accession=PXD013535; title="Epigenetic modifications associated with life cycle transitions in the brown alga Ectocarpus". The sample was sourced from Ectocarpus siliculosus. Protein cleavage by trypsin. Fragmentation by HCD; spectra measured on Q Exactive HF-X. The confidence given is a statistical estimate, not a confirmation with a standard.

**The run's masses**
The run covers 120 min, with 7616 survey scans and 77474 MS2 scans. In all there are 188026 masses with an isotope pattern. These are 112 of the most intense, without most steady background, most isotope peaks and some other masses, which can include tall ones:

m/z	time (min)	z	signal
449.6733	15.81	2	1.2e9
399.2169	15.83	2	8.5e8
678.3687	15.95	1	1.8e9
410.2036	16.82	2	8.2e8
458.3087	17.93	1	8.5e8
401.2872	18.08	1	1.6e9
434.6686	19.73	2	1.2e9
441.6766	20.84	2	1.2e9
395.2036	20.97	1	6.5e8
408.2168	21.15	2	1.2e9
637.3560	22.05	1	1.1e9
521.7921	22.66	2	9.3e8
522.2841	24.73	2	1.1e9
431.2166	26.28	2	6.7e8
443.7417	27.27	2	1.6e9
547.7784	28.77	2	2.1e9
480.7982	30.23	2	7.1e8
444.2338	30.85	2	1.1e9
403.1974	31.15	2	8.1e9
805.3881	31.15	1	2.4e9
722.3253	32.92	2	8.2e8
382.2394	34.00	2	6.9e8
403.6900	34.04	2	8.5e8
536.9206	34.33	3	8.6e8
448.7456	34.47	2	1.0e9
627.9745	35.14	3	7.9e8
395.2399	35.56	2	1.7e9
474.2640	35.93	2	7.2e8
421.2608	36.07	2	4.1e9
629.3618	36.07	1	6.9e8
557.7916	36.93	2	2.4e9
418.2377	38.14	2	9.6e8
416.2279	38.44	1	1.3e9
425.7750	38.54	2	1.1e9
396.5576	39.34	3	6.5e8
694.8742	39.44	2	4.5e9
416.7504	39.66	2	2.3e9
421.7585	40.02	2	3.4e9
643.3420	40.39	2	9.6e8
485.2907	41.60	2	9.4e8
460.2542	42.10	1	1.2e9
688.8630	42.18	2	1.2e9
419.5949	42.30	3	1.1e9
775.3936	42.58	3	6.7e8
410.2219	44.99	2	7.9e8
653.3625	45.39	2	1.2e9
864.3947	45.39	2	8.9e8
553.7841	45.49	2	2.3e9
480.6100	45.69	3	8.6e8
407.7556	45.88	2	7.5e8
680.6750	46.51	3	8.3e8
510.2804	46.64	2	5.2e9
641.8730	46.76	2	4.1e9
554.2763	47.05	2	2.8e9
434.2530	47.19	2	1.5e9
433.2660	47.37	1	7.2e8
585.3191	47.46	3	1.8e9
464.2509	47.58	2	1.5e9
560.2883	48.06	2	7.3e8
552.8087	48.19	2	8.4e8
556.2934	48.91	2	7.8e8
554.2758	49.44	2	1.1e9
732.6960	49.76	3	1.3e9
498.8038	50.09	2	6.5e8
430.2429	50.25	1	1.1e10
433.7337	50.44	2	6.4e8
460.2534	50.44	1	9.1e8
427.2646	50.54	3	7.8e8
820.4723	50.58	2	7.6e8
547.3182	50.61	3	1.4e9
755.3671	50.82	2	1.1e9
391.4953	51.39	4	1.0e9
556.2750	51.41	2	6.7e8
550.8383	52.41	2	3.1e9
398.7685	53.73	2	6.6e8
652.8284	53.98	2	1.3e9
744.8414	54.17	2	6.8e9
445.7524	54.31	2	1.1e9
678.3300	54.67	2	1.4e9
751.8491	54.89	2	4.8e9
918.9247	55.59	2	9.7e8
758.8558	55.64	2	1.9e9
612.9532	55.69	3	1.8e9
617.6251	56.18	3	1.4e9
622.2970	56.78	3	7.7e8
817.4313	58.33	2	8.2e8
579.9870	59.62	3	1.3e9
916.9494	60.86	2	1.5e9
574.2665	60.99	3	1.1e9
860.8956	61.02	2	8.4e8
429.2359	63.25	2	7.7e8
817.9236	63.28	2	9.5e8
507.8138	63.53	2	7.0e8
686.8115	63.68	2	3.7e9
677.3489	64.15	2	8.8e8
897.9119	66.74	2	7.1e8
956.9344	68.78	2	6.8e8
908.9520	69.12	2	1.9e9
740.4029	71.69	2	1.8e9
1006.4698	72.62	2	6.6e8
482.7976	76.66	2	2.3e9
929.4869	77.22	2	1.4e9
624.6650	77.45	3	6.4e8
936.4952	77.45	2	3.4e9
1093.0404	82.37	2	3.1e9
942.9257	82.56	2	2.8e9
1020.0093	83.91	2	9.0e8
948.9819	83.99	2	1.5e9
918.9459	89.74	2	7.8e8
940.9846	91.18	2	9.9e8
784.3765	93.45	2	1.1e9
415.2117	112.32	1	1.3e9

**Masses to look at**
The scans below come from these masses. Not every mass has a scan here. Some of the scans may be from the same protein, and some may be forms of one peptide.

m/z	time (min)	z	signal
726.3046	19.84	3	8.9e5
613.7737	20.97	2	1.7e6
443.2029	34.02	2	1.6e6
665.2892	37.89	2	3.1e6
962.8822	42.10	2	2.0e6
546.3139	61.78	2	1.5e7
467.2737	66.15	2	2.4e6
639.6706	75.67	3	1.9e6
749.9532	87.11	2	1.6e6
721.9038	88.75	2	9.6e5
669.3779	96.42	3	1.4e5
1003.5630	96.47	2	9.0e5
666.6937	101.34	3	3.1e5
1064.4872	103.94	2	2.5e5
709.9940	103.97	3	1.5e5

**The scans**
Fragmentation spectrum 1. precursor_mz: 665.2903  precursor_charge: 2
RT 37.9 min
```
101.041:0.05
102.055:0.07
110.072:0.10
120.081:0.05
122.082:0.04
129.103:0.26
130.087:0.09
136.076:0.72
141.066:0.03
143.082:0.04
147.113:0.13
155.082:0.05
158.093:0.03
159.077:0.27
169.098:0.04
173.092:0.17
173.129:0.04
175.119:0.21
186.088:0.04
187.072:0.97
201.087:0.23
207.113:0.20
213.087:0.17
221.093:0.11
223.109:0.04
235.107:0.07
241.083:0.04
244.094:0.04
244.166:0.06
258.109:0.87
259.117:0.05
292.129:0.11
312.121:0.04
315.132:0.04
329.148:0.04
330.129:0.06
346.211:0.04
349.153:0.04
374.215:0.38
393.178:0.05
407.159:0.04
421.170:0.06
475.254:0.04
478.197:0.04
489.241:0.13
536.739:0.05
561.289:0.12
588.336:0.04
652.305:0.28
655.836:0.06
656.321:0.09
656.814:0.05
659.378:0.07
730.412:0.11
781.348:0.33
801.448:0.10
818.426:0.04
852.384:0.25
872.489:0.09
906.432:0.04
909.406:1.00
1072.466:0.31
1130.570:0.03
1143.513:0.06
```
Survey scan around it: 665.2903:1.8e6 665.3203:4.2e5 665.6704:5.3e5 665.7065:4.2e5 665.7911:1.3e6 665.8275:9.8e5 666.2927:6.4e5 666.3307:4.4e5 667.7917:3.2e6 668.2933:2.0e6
Assigned peaks: {"y1": 175.119, "y4": 374.215, "y5": 489.241, "y6": 652.305, "y7": 781.348, "y8": 852.384, "y9": 909.406, "y10": 1072.466, "y10^2+": 536.739, "y11": 1143.513, "b2": 187.072, "b3": 258.109, "b4": 421.170, "b5": 478.197, "y1-17": 158.093, "a2": 159.077, "a4": 393.178, "internal AA": 143.082, "internal AE-28": 173.092, "internal AE": 201.087, "internal AY-28": 207.113, "internal YG": 221.093, "internal AY": 235.107, "internal DGA": 244.094, "internal AYG": 292.129, "internal DGAA": 315.132, "internal YDGA": 407.159, "E immonium": 102.055, "Y immonium": 136.076}
Candidates, best first:
#1 DAAYGAEYDGAAR, high
Source protein: RRM domain-containing protein (Esi_0012_0180, D8LDM1)

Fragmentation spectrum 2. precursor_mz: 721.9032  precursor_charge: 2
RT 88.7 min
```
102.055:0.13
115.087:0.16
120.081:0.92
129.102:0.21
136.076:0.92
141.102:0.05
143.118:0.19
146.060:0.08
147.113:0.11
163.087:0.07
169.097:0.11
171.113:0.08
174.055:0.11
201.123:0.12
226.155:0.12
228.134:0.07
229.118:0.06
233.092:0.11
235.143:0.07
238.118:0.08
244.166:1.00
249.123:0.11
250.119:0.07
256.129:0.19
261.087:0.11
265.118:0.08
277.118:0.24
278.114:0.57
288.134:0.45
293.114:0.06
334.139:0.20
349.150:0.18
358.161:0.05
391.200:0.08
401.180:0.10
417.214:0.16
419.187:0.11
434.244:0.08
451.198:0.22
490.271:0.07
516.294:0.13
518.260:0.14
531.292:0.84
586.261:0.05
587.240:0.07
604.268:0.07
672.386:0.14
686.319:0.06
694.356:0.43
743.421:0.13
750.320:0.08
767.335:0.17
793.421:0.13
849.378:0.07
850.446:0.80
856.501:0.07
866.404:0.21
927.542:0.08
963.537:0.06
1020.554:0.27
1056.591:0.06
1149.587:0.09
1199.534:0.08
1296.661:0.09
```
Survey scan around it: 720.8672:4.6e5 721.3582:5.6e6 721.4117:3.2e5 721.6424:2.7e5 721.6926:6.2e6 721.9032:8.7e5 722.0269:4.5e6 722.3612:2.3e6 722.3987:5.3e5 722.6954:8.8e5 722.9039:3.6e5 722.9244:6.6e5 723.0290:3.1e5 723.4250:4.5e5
Assigned peaks: {"y4": 516.294, "y6": 672.386, "y7": 743.421, "y8": 856.501, "y9": 927.542, "y10": 1056.591, "b3-18": 256.129, "E immonium": 102.055, "F immonium": 120.081}
Candidates, best first:
#1 SSVLEALAGVPFPR, fairly high
Source protein: Mx2, Mx-like dynamin-related GTPase (Mx2, D8LCF6)

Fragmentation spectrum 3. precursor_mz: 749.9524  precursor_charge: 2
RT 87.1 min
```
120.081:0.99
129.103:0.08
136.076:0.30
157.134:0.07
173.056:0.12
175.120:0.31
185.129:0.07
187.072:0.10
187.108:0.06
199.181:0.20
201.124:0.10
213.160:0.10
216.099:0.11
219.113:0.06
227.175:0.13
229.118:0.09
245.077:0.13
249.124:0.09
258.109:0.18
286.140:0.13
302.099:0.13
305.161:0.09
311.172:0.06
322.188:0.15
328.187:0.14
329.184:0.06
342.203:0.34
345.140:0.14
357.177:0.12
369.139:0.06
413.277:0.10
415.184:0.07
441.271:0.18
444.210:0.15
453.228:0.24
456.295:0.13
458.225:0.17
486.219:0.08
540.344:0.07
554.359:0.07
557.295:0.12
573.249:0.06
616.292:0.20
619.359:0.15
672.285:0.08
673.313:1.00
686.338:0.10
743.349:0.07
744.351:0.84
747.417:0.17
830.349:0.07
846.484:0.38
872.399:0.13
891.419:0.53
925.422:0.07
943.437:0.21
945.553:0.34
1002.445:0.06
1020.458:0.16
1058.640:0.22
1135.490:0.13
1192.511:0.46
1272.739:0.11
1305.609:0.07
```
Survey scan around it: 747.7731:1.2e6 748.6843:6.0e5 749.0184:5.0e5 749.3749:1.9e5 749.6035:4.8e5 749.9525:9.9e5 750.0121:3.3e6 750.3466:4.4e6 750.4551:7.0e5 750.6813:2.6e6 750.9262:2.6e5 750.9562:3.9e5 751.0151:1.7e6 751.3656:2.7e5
Assigned peaks: {"y1": 175.120, "y4": 456.295, "y5": 619.359, "y6": 747.417, "y7": 846.484, "y8": 945.553, "y9": 1058.640, "y11": 1272.739, "b2": 227.175, "b3": 342.203, "b4": 441.271, "b5": 554.359, "a2": 199.181, "a4": 413.277, "internal LDV": 328.187, "Y immonium": 136.076}
Candidates, best first:
#1 LLDVLVVQYPALR, high
Source protein: Mx2, Mx-like dynamin-related GTPase (Mx2, D8LCF6)
Likely also present: ISQEVEGEALGDEFAGYMFR (3+), giving b2 201.124, y2 322.188, b3 329.184, y3 453.228, b4 458.225, b5 557.295, y4 616.292, y5 673.313, b6 686.338, y6 744.351, b8 872.399, y7 891.419, b9 943.437, y8 1020.458, y9 1135.490, y10 1192.511

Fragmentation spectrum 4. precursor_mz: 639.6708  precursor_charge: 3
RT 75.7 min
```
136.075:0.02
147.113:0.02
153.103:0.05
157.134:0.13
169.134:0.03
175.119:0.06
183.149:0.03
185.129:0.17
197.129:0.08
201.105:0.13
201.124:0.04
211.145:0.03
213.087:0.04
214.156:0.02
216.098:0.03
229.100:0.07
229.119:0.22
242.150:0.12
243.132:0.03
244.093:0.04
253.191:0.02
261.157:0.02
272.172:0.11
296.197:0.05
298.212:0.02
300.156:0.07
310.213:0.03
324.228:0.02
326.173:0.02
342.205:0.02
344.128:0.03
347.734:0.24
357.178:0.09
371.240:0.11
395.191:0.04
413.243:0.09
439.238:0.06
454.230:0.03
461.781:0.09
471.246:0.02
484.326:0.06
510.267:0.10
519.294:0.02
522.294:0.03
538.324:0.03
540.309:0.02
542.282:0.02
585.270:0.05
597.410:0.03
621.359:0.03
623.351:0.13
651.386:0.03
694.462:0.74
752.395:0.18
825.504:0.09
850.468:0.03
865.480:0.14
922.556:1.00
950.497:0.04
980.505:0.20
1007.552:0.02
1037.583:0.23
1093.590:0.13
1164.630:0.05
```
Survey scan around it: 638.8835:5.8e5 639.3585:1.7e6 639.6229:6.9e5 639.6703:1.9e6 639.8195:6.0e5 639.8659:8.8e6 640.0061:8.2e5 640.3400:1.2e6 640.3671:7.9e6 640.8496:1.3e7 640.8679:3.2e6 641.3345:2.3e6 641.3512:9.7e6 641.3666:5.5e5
Assigned peaks: none made
Candidates, best first: none found
Several fragments fit a peptide of similar m/z: GAIDPMPLIVPR (2+), giving y1 175.119, b3 242.150, y2 272.172, b4 357.178, y3 371.240, b5 454.230, y4 484.326, b6 585.270, y5 597.410, y6 694.462, y7 825.504, y8 922.556, y9 1037.583

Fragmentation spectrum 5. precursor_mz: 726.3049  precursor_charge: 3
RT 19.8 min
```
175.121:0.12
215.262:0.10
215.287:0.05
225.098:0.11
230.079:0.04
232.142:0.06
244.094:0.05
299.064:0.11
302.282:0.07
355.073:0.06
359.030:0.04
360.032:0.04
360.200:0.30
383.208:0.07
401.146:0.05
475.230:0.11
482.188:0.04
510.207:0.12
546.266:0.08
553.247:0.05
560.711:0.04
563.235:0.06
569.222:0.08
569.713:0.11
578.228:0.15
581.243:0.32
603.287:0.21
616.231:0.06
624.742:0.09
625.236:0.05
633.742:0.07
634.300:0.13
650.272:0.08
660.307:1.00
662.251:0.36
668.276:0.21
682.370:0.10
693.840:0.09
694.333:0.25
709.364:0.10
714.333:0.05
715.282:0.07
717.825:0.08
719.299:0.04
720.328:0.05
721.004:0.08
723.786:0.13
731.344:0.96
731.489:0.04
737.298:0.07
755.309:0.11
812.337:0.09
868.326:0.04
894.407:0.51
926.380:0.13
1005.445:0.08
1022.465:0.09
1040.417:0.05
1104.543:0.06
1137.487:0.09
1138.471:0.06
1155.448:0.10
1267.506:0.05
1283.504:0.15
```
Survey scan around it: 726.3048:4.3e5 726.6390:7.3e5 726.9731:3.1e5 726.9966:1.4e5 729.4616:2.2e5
Assigned peaks: {"y1": 175.121, "y2": 232.142, "y3": 360.200, "y4": 475.230, "y5": 546.266, "y6": 603.287, "y7": 660.307, "y8": 731.344, "y9": 894.407, "y10": 1022.465, "y11": 1137.487, "b2": 225.098, "b7": 510.207, "b8": 581.243, "b9": 668.276, "b10": 755.309, "b11": 812.337, "b12": 926.380, "b13": 1040.417, "b14": 1155.448, "b14^2+": 578.228, "b15": 1283.504, "b16^2+": 723.786, "y10-17": 1005.445, "b8-18": 563.235, "b9-18": 650.272, "b10-18": 737.298, "b14-18^2+": 569.222, "b14-17^2+": 569.713, "b15-17^2+": 633.742, "b16-17^2+": 715.282, "a8": 553.247, "internal ND": 230.079, "internal DQ": 244.094}
Candidates, best first:
#1 HSGGGGGASSGNNDQYAGGADQGR, high
Source protein: RRM domain-containing protein (Esi_0012_0180, D8LDM1)

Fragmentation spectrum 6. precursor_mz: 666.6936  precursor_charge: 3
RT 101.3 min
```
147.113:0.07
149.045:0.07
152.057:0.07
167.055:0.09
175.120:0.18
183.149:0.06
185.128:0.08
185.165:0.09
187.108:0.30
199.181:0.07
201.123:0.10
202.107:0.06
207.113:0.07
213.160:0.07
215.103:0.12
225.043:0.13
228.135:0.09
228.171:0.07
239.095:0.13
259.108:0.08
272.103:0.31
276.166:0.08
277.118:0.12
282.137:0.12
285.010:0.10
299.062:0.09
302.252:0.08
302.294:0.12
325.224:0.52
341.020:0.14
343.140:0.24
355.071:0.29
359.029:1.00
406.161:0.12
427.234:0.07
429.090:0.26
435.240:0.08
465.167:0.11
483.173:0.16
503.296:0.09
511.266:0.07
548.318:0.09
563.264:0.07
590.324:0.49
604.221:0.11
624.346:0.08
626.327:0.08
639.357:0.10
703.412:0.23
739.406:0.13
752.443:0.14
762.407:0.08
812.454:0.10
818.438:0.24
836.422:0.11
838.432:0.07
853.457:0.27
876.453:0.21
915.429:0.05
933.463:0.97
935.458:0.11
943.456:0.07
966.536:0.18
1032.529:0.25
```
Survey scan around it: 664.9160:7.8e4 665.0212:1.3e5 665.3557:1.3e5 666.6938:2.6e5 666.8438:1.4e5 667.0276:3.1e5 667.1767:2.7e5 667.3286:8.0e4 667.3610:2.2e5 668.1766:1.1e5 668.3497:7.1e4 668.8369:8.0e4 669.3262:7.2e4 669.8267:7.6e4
Assigned peaks: {"y1": 175.120, "y2": 276.166, "y4": 503.296, "y5": 590.324, "y6": 703.412, "y7": 818.438, "y8": 933.463, "y9": 1032.529, "b2": 215.103, "b5": 626.327, "b6": 739.406, "b7": 853.457, "b7^2+": 427.234, "b8": 966.536, "b7-17": 836.422, "a2": 187.108, "internal VKP": 325.224, "internal PWLN": 511.266}
Candidates, best first:
#1 DVKPWLNLVDDLSNLTR, high
Source protein: Mx2, Mx-like dynamin-related GTPase (Mx2, D8LCF6)

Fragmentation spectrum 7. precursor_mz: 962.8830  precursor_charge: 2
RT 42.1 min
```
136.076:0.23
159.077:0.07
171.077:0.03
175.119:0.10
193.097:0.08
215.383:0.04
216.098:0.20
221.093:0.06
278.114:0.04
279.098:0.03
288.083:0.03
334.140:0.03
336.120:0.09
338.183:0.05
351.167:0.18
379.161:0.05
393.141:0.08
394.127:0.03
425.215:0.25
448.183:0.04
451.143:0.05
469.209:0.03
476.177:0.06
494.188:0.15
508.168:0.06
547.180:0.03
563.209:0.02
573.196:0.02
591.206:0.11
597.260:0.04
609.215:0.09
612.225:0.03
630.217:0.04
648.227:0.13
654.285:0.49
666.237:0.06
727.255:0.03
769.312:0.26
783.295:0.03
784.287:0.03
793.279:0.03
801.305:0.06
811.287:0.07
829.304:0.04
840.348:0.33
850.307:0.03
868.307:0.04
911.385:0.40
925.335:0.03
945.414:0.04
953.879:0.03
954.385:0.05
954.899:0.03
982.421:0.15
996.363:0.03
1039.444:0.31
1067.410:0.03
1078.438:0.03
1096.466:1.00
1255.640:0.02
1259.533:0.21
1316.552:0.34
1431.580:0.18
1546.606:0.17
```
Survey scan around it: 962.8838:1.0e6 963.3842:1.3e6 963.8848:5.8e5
Assigned peaks: {"y1": 175.119, "y2": 338.183, "y3": 425.215, "y5": 597.260, "y6": 654.285, "y7": 769.312, "y8": 840.348, "y9": 911.385, "y10": 982.421, "y11": 1039.444, "y12": 1096.466, "y13": 1259.533, "y14": 1316.552, "y15": 1431.580, "y16": 1546.606, "b2": 159.077, "b3": 216.098, "b4": 379.161, "b5": 494.188, "b6": 609.215, "b7": 666.237, "b8": 829.304, "b5-18": 476.177, "b6-18": 591.206, "b7-18": 648.227, "b8-18": 811.287, "b9-18": 868.307, "b10-18": 925.335, "b11-18": 996.363, "b12-18": 1067.410, "a4": 351.167, "a8": 801.305, "precursor-18^2+": 953.879, "internal GY-28": 193.097, "internal GY": 221.093, "internal GGY": 278.114, "internal YD": 279.098, "internal DDG": 288.083, "internal GYD": 336.120, "internal GGYD": 393.141, "internal YDD": 394.127, "internal GYDD": 451.143, "Y immonium": 136.076, "precursor-18^2+ isotope": 954.385}
Candidates, best first:
#1 TGGYDDGYGGAAADGGDSYR, high
Source protein: RRM domain-containing protein (Esi_0012_0180, D8LDM1)

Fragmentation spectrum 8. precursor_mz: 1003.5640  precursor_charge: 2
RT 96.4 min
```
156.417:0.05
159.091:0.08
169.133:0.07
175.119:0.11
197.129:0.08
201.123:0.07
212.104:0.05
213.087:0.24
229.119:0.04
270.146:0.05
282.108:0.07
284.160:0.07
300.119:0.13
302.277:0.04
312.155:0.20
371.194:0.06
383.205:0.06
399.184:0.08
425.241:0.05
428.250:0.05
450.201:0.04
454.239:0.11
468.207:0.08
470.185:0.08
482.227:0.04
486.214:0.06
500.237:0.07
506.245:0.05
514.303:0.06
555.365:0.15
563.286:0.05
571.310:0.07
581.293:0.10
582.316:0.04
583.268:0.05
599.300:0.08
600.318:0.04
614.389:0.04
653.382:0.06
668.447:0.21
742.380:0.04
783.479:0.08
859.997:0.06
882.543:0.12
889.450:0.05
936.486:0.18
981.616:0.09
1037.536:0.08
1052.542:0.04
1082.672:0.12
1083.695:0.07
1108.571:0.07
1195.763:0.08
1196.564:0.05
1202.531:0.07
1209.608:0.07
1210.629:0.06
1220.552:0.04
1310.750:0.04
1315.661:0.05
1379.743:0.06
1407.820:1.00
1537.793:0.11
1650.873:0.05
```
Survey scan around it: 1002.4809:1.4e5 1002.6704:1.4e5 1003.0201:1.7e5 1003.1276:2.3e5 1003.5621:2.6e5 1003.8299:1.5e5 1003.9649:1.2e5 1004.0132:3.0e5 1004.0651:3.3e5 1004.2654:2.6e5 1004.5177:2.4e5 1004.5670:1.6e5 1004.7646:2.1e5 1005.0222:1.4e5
Assigned peaks: {"y1": 175.119, "y5": 555.365, "y6": 668.447, "y7": 783.479, "y8": 882.543, "y9": 981.616, "y10": 1082.672, "y11": 1195.763, "y12": 1310.750, "y13": 1407.820, "y16^2+": 859.997, "b2": 201.123, "b5": 500.237, "b6": 599.300, "b3-18": 270.146, "b5-18": 482.227, "b6-18": 581.293, "a6": 571.310, "internal VP-28": 169.133, "internal VP": 197.129, "internal PD": 213.087, "internal DL": 229.119, "internal SPD-18": 282.108, "internal SPD": 300.119, "internal PDV": 312.155, "internal VPDL": 425.241}
Candidates, best first:
#1 LSSPDVPDLTVVDLPGIIR, high
Source protein: Mx2, Mx-like dynamin-related GTPase (Mx2, D8LCF6)

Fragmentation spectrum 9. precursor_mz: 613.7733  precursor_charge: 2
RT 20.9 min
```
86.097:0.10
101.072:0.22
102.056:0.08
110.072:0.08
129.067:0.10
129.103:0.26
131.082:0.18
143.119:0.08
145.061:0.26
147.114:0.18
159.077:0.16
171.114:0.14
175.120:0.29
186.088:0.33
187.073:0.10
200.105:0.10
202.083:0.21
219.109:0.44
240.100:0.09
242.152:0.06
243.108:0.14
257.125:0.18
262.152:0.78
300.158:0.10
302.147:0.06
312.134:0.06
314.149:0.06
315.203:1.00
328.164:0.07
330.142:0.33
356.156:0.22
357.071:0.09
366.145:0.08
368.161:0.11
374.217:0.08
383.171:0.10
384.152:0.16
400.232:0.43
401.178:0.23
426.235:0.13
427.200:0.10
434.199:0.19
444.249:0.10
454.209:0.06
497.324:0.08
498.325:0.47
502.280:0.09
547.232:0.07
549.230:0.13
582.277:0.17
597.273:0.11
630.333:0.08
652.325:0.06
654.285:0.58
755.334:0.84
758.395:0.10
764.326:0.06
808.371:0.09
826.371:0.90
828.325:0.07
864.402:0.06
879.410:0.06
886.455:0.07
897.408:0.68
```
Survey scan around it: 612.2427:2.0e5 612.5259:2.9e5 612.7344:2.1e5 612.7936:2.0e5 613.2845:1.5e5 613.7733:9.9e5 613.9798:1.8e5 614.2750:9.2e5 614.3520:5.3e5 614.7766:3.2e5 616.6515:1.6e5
Assigned peaks: {"y1": 175.120, "y2": 262.152, "y4": 434.199, "y6": 654.285, "y7": 755.334, "y8": 826.371, "y9": 897.408, "b2": 145.061, "b3": 202.083, "b4": 330.142, "b5": 401.178, "b4-18": 312.134, "b5-18": 383.171, "b5-17": 384.152, "b6-18": 454.209, "a4": 302.147, "internal TG-28": 131.082, "internal TG": 159.077, "internal GQ": 186.088, "internal QA": 200.105, "internal GGQ": 243.108, "internal GQA": 257.125, "internal GGQA": 314.149, "internal GQAA": 328.164, "Q immonium": 101.072}
Candidates, best first:
#1 SGGQAATGYGDSR, high
Source protein: RRM domain-containing protein (Esi_0012_0180, D8LDM1)

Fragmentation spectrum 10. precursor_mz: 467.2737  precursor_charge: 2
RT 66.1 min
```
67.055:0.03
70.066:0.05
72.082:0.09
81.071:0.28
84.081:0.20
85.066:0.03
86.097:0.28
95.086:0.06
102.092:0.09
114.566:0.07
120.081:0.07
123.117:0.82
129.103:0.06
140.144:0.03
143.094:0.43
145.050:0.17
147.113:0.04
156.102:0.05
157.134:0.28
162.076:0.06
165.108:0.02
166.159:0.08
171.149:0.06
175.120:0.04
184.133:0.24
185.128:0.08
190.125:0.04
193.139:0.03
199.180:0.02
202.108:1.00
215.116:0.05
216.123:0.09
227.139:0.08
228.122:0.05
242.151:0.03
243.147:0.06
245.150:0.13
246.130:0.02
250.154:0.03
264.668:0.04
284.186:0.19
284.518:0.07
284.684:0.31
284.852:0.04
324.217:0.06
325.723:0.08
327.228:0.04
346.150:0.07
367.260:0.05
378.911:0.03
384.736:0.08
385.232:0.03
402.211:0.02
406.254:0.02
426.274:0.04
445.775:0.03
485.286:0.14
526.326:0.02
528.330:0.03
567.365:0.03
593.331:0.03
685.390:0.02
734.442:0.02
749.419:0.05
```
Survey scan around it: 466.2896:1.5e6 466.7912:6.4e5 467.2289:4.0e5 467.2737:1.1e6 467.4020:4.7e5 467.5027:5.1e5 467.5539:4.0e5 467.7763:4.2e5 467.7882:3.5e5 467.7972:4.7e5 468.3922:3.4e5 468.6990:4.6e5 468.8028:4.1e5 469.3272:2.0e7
Assigned peaks: {"y1": 147.113, "y5": 593.331, "y7": 749.419, "b2": 185.128, "b3": 242.151, "y1-18": 129.103, "a2": 157.134, "V immonium": 72.082, "K-17 immonium": 84.081, "L/I immonium": 86.097, "F immonium": 120.081}
Candidates, best first:
#1 ALGVFDALK, fairly high
Source protein: Mx2, Mx-like dynamin-related GTPase (Mx2, D8LCF6)

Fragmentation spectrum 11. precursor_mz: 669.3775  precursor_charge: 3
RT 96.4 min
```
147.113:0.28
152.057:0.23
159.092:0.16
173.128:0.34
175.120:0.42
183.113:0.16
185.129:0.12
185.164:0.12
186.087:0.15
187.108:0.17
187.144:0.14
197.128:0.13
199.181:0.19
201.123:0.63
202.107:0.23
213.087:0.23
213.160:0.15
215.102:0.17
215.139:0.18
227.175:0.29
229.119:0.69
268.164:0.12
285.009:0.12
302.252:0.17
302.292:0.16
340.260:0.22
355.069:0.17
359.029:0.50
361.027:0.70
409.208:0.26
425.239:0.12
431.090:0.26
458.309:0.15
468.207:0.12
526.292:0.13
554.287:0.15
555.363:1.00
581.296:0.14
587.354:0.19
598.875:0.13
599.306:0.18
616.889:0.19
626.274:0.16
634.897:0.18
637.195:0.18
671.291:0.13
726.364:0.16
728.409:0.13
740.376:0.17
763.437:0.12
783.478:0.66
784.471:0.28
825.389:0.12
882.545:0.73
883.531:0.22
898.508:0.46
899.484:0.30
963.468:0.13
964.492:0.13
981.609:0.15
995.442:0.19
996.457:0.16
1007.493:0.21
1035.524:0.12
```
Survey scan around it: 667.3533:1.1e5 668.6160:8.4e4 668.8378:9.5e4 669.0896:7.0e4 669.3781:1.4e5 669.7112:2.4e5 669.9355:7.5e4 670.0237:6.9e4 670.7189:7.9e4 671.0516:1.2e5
Same neutral mass as scan 8, in a different charge state and at about the same time. Recurring here: that scan's b2, b6, y1, y5, y7, y8 and y9.
Assigned peaks: {"y1": 175.120, "y4": 458.309, "y5": 555.363, "y7": 783.478, "y8": 882.545, "y9": 981.609, "b2": 201.123, "b6": 599.306, "b2-18": 183.113, "b6-18": 581.296, "a2": 173.128, "internal LPG": 268.164, "internal PDVP": 409.208, "internal VPDL": 425.239, "internal PDLTV": 526.292}
Candidates, best first:
#1 LSSPDVPDLTVVDLPGIIR, fairly high
Source protein: Mx2, Mx-like dynamin-related GTPase (Mx2, D8LCF6)

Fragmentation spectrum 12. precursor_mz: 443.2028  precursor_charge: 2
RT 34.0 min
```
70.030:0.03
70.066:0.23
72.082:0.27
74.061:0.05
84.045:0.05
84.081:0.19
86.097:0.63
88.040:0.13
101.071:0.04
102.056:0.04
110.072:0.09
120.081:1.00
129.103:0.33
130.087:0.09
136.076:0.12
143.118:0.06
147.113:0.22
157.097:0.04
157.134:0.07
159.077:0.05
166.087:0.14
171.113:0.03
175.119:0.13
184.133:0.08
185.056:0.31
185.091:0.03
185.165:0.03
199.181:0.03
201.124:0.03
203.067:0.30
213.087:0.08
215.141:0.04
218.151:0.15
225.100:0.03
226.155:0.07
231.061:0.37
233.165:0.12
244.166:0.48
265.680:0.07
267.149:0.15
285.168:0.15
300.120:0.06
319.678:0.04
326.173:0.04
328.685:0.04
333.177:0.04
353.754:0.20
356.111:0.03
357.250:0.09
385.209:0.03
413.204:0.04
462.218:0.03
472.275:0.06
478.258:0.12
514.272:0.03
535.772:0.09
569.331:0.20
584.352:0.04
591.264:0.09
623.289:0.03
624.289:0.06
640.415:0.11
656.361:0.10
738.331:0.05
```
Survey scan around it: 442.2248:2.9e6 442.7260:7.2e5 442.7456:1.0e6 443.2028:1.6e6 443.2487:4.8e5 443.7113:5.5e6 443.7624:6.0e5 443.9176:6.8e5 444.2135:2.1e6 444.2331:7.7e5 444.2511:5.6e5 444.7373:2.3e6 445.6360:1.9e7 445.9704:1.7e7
Assigned peaks: {"y1": 147.113, "y2": 218.151, "y3": 333.177, "y4": 462.218, "y5": 591.264, "y6": 738.331, "y1-18": 129.103, "y1-17": 130.087, "y2-17": 201.124, "a2": 267.149, "E-18 immonium": 84.045, "K-17 immonium": 84.081, "D immonium": 88.040, "E immonium": 102.056, "F immonium": 120.081}
Candidates, best first:
#1 FFEEDAK, high
Source protein: Mx2, Mx-like dynamin-related GTPase (Mx2, D8LCF6)
Likely also present: DDSPDLPK (2+), giving b2 231.061, y2 244.166, y3 357.250, y4 472.275, y5 569.331, y6 656.361

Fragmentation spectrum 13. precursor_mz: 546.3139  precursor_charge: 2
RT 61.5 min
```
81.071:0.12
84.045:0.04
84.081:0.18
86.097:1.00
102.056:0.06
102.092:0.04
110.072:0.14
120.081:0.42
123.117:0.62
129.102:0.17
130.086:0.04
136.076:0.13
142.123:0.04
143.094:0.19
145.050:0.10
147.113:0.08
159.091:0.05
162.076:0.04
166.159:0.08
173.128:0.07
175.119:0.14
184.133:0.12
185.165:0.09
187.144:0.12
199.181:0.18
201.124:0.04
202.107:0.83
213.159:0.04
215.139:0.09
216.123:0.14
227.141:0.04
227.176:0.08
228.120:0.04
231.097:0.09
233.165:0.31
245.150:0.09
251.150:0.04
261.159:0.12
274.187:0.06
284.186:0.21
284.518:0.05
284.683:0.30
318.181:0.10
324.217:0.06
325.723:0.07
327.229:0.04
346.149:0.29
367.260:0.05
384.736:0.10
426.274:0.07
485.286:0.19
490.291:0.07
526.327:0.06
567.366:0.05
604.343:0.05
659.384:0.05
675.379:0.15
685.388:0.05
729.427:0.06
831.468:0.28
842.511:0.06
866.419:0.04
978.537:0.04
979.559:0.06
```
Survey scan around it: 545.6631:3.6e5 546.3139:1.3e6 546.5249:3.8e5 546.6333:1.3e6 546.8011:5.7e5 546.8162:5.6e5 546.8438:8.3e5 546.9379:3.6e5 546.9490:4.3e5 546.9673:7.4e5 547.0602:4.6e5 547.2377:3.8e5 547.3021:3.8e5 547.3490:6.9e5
Assigned peaks: {"y1": 175.119, "y5": 604.343, "y6": 675.379, "y8": 831.468, "y9": 978.537, "b2": 261.159, "b3": 318.181, "a2": 233.165, "L/I immonium": 86.097, "F immonium": 120.081}
Candidates, best first:
#1 LFGVANLTTR, high
Source protein: Mx2, Mx-like dynamin-related GTPase (Mx2, D8LCF6)

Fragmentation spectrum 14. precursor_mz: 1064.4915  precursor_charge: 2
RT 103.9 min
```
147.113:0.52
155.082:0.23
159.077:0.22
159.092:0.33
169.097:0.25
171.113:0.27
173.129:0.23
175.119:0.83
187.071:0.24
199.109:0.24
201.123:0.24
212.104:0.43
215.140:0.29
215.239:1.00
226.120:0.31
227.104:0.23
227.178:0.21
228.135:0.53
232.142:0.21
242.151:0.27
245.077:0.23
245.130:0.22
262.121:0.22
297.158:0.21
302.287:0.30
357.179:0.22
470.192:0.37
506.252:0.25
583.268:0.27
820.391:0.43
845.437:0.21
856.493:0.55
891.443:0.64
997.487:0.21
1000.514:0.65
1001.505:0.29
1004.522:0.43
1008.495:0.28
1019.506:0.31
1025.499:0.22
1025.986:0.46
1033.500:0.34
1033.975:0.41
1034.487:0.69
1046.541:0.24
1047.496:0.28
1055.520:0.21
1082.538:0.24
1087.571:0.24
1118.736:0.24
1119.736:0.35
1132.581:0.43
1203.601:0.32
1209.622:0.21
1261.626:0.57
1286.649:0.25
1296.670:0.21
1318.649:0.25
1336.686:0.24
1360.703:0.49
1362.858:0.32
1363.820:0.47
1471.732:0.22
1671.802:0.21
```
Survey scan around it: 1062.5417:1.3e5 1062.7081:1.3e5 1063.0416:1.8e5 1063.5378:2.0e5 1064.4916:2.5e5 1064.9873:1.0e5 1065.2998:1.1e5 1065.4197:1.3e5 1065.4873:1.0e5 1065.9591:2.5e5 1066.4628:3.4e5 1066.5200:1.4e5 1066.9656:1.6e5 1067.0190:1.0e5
Assigned peaks: {"y1": 175.119, "y7": 820.391, "y8": 891.443, "y9": 1004.522, "y10": 1132.581, "y11": 1261.626, "y12": 1360.703, "b2": 262.121}
Candidates, best first:
#1 FNDEDFVEQLASQMDALR, fairly high
Source protein: Mx2, Mx-like dynamin-related GTPase (Mx2, D8LCF6)

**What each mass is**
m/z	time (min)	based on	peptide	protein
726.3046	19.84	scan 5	HSGGGGGASSGNNDQYAGGADQGR	RRM domain-containing protein (D8LDM1)
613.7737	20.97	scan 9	SGGQAATGYGDSR	RRM domain-containing protein (D8LDM1)
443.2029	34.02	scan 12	FFEEDAK	Mx2
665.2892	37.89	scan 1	DAAYGAEYDGAAR	RRM domain-containing protein (D8LDM1)
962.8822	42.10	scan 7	TGGYDDGYGGAAADGGDSYR	RRM domain-containing protein (D8LDM1)
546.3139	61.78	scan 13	LFGVANLTTR	Mx2
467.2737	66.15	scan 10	ALGVFDALK	Mx2
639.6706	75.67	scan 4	unassigned	-
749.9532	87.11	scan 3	LLDVLVVQYPALR	Mx2
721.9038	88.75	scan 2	SSVLEALAGVPFPR	Mx2
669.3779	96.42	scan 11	LSSPDVPDLTVVDLPGIIR	Mx2
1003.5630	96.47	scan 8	LSSPDVPDLTVVDLPGIIR	Mx2
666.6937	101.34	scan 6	DVKPWLNLVDDLSNLTR	Mx2
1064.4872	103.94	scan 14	FNDEDFVEQLASQMDALR	Mx2
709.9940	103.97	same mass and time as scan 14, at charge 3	FNDEDFVEQLASQMDALR	Mx2

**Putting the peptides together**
- Scans 1, 5, 7 and 9: 4 peptides of RRM domain-containing protein (Esi_0012_0180, D8LDM1). These scans cover residues 711-723, 727-746 and 757-793 of its 1023 residues.
- Scans 2, 3, 6, 8, 10, 11, 12, 13 and 14: 8 peptides of Mx2, Mx-like dynamin-related GTPase (Mx2, D8LCF6). These scans cover residues 35-51, 71-84, 156-174, 306-315, 401-409, 419-436, 482-494 and 645-651 of its 769 residues.